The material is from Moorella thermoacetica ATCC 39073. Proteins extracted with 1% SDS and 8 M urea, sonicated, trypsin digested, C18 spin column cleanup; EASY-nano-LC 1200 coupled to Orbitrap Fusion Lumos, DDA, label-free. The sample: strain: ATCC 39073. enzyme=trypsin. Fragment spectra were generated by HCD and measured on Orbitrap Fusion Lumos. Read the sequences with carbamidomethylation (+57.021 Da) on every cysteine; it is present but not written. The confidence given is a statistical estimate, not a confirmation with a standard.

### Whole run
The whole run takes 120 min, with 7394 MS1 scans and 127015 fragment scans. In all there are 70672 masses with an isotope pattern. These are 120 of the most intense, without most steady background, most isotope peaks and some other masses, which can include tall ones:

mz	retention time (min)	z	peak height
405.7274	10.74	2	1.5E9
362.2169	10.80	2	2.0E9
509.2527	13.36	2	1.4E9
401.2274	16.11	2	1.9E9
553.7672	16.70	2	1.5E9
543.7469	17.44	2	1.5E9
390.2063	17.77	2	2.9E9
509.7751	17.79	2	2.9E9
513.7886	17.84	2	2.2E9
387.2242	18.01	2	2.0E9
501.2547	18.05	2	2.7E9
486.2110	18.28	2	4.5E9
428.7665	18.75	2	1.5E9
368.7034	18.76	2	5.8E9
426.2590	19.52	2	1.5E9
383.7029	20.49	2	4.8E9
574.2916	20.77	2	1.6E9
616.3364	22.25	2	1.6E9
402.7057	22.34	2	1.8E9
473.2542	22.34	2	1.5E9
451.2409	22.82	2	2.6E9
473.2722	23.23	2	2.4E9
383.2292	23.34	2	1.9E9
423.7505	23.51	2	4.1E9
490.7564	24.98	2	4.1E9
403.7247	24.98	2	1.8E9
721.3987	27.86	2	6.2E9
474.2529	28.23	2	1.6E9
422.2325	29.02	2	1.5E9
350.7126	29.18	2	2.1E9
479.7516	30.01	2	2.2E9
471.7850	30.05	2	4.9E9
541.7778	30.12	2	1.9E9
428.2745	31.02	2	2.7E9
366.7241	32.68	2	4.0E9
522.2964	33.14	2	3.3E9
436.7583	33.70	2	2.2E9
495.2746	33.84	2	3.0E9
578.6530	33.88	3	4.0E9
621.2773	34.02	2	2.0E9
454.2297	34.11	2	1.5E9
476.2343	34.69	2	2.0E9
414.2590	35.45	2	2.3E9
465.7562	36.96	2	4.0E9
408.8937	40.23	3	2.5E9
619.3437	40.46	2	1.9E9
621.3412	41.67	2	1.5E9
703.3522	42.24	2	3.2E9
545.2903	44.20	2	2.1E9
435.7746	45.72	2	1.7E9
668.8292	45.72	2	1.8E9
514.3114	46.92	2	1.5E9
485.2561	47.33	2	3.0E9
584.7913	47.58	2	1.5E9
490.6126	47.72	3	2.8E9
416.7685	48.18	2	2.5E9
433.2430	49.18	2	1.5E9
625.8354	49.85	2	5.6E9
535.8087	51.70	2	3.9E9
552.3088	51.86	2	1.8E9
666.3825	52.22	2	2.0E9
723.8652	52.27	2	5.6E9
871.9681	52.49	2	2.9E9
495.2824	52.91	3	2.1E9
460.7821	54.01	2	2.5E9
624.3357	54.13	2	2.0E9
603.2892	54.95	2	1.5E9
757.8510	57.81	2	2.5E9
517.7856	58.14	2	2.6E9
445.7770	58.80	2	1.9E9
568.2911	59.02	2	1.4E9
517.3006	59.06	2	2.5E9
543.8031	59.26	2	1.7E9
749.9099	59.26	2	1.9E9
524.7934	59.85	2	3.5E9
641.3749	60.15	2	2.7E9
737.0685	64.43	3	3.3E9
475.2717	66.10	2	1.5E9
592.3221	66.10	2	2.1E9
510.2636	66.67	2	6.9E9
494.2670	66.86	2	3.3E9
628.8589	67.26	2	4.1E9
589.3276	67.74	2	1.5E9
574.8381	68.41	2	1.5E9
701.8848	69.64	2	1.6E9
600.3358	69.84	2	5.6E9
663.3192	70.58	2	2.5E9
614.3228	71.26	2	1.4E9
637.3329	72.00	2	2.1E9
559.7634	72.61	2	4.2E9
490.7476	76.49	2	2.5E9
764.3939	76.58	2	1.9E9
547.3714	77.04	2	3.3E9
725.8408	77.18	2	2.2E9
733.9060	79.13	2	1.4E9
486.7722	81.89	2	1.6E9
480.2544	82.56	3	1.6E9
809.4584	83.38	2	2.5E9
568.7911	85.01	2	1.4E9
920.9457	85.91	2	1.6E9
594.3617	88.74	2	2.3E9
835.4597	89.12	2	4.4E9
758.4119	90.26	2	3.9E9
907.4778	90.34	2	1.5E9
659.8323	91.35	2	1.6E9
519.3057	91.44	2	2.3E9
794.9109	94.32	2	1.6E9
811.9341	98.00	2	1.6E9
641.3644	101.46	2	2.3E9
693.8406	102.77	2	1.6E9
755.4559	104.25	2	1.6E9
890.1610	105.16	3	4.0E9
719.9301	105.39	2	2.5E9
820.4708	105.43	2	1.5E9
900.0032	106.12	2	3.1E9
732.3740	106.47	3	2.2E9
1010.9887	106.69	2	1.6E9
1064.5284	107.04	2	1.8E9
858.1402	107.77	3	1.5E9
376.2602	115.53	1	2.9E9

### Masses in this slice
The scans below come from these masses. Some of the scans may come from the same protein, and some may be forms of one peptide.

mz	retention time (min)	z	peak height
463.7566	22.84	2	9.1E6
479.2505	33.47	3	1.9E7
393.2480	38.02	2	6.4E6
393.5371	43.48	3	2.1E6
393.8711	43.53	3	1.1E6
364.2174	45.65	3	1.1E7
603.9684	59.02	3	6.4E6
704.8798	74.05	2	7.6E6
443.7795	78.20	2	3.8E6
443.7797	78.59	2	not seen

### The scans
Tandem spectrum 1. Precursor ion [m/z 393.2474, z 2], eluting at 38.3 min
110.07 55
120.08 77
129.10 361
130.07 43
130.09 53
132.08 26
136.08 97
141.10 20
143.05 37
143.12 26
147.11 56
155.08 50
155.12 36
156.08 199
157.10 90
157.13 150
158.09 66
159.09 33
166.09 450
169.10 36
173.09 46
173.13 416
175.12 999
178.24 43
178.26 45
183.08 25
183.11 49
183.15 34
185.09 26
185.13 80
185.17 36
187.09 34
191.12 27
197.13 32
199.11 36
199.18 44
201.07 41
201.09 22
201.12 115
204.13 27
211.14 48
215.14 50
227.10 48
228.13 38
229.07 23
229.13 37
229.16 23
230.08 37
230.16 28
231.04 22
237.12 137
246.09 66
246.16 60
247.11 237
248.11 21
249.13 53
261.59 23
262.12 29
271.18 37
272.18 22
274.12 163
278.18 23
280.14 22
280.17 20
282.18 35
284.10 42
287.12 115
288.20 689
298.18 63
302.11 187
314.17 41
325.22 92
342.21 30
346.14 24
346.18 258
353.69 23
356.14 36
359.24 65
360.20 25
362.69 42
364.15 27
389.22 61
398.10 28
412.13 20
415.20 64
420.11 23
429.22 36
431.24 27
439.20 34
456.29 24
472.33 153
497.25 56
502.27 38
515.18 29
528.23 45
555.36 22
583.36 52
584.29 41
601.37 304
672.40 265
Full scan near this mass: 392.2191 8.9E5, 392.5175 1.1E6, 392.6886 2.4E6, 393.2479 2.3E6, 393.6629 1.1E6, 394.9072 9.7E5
Rank 1: LAELLAR, secure, 99%
Identified fragments:
  157.13 a2
  158.09 y1-NH3
  175.12 y1
  185.13 b2
  229.13 y2-NH3
  246.16 y2
  314.17 b3
  342.21 y3-NH3
  359.24 y3
  472.33 y4
  583.36 y5-H2O
  601.37 y5
  672.40 y6

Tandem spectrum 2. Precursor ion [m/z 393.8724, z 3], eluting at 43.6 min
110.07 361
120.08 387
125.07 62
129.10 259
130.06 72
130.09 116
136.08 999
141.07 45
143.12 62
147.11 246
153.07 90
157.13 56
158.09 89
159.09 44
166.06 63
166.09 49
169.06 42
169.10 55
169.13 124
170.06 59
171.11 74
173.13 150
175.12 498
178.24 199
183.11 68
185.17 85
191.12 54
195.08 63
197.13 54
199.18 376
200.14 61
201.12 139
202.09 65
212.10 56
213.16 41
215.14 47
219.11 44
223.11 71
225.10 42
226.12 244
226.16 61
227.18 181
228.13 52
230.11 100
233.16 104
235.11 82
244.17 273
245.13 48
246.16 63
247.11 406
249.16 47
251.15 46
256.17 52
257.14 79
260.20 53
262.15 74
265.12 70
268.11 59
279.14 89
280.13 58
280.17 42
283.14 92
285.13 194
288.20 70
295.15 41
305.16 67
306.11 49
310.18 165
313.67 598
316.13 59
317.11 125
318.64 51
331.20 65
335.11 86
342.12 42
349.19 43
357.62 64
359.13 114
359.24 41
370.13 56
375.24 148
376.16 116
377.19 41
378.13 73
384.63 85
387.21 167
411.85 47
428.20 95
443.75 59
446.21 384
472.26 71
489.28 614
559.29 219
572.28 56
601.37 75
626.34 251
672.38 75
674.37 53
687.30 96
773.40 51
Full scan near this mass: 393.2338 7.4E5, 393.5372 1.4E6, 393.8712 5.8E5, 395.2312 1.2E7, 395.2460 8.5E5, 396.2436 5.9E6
Rank 1: EYLFHNLSR selected as M+1, secure, 99%
Identified fragments:
  110.07 imm H
  120.08 imm F
  136.08 imm Y
  158.09 y1-NH3
  175.12 y1
  245.13 y2-NH3
  262.15 y2
  265.12 a2
  305.16 y5-NH3 2+
  313.67 y5 2+
  375.24 y3
  387.21 y6 2+
  443.75 y7 2+
  472.26 y4-NH3
  489.28 y4
  626.34 y5
  773.40 y6

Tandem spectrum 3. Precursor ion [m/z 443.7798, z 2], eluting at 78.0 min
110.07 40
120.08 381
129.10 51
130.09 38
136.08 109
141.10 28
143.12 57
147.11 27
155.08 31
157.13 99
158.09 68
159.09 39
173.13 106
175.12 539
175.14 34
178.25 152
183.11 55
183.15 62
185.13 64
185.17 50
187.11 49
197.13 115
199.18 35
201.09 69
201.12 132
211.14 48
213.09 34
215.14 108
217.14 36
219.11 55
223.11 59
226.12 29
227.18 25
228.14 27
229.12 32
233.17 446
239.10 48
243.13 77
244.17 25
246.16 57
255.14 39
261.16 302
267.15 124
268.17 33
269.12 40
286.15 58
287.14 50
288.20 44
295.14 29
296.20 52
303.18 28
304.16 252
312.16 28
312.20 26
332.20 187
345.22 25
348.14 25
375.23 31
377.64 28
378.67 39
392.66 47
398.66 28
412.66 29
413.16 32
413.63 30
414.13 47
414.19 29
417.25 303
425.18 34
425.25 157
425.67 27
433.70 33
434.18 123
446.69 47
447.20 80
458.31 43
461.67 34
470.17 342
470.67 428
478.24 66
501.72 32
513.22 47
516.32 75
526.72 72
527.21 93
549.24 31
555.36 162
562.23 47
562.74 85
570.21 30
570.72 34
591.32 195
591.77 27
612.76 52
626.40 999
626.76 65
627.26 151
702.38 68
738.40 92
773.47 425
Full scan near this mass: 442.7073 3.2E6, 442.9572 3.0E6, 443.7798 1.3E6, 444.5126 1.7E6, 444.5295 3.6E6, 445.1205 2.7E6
Rank 1: IFALPGLR, secure, 98%
Identified fragments:
  120.08 imm F
  158.09 y1-NH3
  175.12 y1
  233.17 a2
  261.16 b2
  268.17 LPG internal
  288.20 y2
  332.20 b3
  345.22 y3
  425.25 y4-NH3
  555.36 y5
  626.40 y6
  773.47 y7

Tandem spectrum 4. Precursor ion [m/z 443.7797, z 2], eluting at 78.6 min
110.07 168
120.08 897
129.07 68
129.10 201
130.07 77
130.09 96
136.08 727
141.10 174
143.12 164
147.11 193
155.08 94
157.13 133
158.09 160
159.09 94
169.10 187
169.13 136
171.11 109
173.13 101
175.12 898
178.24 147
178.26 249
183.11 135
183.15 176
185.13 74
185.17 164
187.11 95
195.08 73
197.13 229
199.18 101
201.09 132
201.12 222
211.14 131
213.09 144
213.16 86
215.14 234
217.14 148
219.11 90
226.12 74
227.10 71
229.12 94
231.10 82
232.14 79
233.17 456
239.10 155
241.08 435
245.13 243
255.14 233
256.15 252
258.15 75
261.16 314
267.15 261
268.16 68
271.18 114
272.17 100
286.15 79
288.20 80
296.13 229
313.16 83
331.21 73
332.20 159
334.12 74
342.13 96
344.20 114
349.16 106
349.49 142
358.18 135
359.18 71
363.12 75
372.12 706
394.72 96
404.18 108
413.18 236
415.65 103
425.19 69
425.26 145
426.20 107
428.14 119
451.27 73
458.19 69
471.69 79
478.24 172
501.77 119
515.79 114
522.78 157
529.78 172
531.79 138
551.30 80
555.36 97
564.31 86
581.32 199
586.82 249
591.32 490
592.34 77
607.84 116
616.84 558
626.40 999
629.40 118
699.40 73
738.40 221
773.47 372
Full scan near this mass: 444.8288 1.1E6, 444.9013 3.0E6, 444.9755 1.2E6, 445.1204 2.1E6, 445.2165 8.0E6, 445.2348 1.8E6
The same precursor as scan 3. Recurring here: scan 3's b2, b3, y1, y2, y5, y6 and y7.
Rank 1: IFALPGLR, probable, 90%
Identified fragments:
  120.08 imm F
  158.09 y1-NH3
  175.12 y1
  233.17 a2
  261.16 b2
  268.16 LPG internal
  271.18 y2-NH3
  288.20 y2
  332.20 b3
  425.26 y4-NH3
  555.36 y5
  626.40 y6
  773.47 y7

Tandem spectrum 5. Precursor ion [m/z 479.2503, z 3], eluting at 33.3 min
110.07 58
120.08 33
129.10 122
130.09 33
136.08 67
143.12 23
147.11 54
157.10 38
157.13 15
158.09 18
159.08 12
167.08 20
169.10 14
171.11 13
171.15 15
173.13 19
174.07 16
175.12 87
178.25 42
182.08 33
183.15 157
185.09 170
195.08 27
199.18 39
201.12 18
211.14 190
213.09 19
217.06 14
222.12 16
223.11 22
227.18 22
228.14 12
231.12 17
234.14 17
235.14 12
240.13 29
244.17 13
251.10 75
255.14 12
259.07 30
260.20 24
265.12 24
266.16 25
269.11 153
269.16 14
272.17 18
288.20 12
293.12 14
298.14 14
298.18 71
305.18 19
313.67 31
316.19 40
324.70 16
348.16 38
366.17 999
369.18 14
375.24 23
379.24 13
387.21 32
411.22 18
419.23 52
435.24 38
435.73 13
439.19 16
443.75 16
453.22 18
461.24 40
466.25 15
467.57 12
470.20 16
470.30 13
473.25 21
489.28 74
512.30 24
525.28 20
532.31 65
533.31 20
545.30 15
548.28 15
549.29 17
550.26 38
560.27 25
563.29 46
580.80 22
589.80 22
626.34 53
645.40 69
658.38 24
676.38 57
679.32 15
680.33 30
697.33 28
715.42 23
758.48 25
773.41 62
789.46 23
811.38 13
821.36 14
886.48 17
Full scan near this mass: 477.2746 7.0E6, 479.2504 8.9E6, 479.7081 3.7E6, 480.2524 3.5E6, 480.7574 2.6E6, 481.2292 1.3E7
Rank 1: EKEYLFHNLSR, secure, 99%
Identified fragments:
  110.07 imm H
  120.08 imm F
  136.08 imm Y
  158.09 y1-NH3
  175.12 y1
  185.09 b3-H2O 2+
  240.13 b2-H2O
  313.67 y5 2+
  369.18 b3-H2O
  375.24 y3
  387.21 y6 2+
  435.24 y7-NH3 2+
  443.75 y7 2+
  473.25 p-H2O 3+
  489.28 y4
  525.28 y8 2+
  550.26 b4
  580.80 y9-H2O 2+
  589.80 y9 2+
  626.34 y5
  773.41 y6
  886.48 y7
Looks chimeric with: KHPAEILLINASK (3+), giving y1 147.11, y2 234.14, b2 266.16, y3 305.18, y4 419.23, y5 532.31, b5 563.29, y6 645.40, b6 676.38, y7 758.48

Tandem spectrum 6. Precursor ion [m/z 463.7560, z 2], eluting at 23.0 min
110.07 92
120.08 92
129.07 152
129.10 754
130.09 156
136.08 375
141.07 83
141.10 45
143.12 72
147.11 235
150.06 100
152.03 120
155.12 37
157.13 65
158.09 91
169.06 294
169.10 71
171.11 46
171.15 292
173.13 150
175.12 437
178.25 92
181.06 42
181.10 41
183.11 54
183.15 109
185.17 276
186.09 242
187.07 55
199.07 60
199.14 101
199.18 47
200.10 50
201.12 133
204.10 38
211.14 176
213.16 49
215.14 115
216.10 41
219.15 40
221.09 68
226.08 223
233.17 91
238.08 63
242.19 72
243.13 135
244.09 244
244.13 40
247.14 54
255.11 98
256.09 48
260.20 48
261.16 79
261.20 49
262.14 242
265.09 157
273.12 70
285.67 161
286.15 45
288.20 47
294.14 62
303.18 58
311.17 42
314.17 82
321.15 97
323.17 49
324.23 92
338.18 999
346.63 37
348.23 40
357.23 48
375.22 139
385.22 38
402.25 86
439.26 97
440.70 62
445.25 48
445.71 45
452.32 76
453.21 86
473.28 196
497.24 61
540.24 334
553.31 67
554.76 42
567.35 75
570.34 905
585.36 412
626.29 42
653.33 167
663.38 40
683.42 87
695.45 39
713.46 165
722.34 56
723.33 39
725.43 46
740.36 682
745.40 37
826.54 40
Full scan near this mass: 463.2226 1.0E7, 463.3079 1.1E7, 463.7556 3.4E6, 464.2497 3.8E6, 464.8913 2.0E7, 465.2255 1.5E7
Rank 1: ENLPAVQR, secure, 98%
Identified fragments:
  158.09 y1-NH3
  175.12 y1
  216.10 a2
  226.08 b2-H2O
  244.09 b2
  285.67 y5 2+
  286.15 y2-NH3
  303.18 y2
  385.22 y3-NH3
  402.25 y3
  473.28 y4
  553.31 y5-NH3
  570.34 y5
  683.42 y6
Looks chimeric with: GQSLSDYR (2+), giving b2 186.09, b3 273.12, y2 338.18, y3 453.21, y4 540.24, y5 653.33, y6 740.36

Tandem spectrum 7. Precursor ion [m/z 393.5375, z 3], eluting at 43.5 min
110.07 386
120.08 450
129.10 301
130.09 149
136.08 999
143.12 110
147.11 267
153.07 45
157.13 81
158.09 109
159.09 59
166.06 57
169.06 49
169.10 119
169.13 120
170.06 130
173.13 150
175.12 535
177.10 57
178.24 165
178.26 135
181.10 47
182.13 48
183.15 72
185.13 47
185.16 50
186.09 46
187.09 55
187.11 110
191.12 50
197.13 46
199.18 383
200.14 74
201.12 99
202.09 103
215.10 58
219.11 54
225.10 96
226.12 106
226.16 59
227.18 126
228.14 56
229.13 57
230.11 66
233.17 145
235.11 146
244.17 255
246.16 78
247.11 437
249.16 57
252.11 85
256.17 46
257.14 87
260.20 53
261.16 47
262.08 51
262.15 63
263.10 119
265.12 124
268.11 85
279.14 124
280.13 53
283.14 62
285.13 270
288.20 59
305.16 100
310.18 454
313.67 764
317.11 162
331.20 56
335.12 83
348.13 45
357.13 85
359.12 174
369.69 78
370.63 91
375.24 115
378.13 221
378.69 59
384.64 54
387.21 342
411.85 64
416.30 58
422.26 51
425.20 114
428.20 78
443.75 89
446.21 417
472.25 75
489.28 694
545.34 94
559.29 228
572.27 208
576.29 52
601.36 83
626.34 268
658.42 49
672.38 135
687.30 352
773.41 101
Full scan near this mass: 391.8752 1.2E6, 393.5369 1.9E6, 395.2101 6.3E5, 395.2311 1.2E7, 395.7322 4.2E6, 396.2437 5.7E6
Against scan 5, the neutral mass is about 257.14 Da lighter. Recurring here: scan 5's y1, y3, y4, y5, y5 2+, y6, y6 2+ and y7 2+.
Rank 1: EYLFHNLSR, secure, 99%
Identified fragments:
  110.07 imm H
  120.08 imm F
  136.08 imm Y
  158.09 y1-NH3
  175.12 y1
  262.15 y2
  265.12 a2
  305.16 y5-NH3 2+
  313.67 y5 2+
  375.24 y3
  378.69 y6-NH3 2+
  387.21 y6 2+
  443.75 y7 2+
  472.25 y4-NH3
  489.28 y4
  626.34 y5
  773.41 y6

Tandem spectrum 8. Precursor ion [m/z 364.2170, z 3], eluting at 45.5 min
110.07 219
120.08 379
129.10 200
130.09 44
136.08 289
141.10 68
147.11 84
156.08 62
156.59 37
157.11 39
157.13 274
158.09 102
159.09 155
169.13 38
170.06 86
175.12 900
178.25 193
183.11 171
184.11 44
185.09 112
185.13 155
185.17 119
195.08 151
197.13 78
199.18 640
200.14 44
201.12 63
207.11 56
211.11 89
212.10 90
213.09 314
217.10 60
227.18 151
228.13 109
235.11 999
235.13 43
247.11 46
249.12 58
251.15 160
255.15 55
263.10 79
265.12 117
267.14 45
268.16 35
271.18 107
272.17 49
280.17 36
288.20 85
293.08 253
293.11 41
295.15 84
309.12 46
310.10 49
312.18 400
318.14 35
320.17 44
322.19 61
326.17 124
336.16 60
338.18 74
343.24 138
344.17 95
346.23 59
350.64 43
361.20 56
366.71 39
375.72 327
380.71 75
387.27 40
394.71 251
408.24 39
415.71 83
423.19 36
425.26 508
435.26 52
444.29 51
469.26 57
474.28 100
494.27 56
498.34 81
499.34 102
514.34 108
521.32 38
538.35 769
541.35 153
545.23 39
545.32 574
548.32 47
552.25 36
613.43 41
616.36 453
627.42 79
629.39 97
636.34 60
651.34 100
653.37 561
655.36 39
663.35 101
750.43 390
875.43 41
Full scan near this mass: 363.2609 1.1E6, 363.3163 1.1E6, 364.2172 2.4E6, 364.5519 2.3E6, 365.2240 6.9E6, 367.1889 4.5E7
Rank 1: LLNPDILHR, secure, 99%
Identified fragments:
  110.07 imm H
  156.59 y2 2+
  157.11 y1-H2O
  158.09 y1-NH3
  175.12 y1
  199.18 a2
  227.18 b2
  295.15 y2-NH3
  312.18 y2
  326.17 PDI internal
  366.71 y6-H2O 2+
  375.72 y6 2+
  408.24 y3-NH3
  425.26 y3
  521.32 y4-NH3
  538.35 y4
  636.34 y5-NH3
  653.37 y5
  750.43 y6

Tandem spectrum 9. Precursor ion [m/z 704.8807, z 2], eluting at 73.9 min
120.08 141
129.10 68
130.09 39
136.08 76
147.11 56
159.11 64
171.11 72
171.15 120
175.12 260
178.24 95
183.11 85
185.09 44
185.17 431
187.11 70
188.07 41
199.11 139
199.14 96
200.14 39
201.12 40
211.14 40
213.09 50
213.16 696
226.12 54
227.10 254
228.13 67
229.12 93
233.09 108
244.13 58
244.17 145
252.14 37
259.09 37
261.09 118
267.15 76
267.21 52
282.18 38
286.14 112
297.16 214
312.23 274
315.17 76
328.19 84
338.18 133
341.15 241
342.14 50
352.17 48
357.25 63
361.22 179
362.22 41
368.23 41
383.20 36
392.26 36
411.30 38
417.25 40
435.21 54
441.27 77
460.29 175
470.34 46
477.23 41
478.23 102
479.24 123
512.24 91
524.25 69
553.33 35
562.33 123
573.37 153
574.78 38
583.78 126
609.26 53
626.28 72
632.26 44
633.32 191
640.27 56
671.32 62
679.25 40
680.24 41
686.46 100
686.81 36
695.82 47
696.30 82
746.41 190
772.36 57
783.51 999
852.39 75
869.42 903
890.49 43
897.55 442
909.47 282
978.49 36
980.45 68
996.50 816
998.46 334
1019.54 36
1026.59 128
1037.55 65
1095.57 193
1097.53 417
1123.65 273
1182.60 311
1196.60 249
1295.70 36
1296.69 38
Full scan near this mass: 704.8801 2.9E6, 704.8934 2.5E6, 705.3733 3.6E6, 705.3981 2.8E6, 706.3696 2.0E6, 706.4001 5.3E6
Rank 1: VLVVEPTFGEYR, secure, 99%
Identified fragments:
  120.08 imm F
  136.08 imm Y
  175.12 y1
  185.17 a2
  213.16 b2
  312.23 b3
  328.19 VVE internal
  338.18 y2
  411.30 b4
  435.21 y7 2+
  441.27 LVVE internal
  524.25 y4
  671.32 y5
  772.36 y6
  852.39 y7-NH3
  869.42 y7
  980.45 y8-H2O
  998.46 y8
  1097.53 y9
  1196.60 y10
Looks chimeric with: AGVSVSYLSEIER (2+), giving b3 228.13, b4 315.17, y3 417.25, y5 633.32, y6 746.41, y7 909.47, y8 996.50, y9 1095.57, y10 1182.60

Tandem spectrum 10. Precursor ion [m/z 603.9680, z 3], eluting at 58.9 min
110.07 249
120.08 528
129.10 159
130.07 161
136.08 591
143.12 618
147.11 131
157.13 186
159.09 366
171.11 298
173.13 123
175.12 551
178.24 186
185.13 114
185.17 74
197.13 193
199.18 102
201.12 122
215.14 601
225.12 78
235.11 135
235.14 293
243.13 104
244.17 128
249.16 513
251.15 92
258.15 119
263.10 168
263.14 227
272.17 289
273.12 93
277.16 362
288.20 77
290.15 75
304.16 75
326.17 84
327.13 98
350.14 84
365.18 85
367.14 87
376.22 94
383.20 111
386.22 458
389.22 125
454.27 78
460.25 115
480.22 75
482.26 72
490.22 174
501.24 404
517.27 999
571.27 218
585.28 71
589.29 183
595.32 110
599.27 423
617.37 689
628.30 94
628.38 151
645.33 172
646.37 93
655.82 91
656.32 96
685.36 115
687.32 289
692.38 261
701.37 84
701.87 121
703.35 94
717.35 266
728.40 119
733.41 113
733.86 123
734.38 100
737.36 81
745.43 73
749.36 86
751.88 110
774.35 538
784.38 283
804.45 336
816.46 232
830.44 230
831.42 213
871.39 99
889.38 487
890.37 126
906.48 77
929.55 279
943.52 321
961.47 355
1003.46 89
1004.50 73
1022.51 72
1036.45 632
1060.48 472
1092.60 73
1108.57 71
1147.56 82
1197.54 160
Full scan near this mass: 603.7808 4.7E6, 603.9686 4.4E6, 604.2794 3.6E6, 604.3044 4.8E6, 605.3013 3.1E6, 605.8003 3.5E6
Rank 1: ELTGVIHGGDWQGAVDR, secure, 99%
Identified fragments:
  110.07 imm H
  159.09 imm W
  175.12 y1
  215.14 a2
  225.12 b2-H2O
  243.13 b2
  258.15 TGV internal
  273.12 y2-NH3
  290.15 y2
  326.17 b3-H2O
  367.14 HGGD internal
  383.20 b4-H2O
  389.22 y3
  460.25 y4
  482.26 b5-H2O
  517.27 y5
  599.27 y11 2+
  628.30 y6-NH3
  645.33 y6
  655.82 y12 2+
  656.32 y12 2+ isotope
  733.86 y14 2+
  751.88 b15-H2O 2+
  784.38 y15 2+
  831.42 y7
  961.47 b10-H2O
  1003.46 y9
  1060.48 y10
  1147.56 b11-H2O
  1197.54 y11

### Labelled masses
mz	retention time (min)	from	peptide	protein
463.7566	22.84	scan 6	ENLPAVQR	threonine-phosphate decarboxylase (Q2RJH1)
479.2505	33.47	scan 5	EKEYLFHNLSR	threonine-phosphate decarboxylase (Q2RJH1)
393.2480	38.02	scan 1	LAELLAR	threonine-phosphate decarboxylase (Q2RJH1)
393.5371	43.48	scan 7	EYLFHNLSR	threonine-phosphate decarboxylase (Q2RJH1)
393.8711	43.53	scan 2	EYLFHNLSR selected as M+1	threonine-phosphate decarboxylase (Q2RJH1)
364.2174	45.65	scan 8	LLNPDILHR	threonine-phosphate decarboxylase (Q2RJH1)
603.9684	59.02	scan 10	ELTGVIHGGDWQGAVDR	threonine-phosphate decarboxylase (Q2RJH1)
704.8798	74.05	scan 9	VLVVEPTFGEYR	threonine-phosphate decarboxylase (Q2RJH1)
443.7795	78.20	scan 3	IFALPGLR	threonine-phosphate decarboxylase (Q2RJH1)
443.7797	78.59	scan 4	IFALPGLR	threonine-phosphate decarboxylase (Q2RJH1)

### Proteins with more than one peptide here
- Scans 1, 2, 3, 4, 5, 6, 7, 8, 9 and 10: 8 peptides of threonine-phosphate decarboxylase (Moth_1104, Q2RJH1). These scans cover residues 13-29, 59-66, 112-123, 173-181, 230-237, 288-298 and 326-332 of its 375 residues.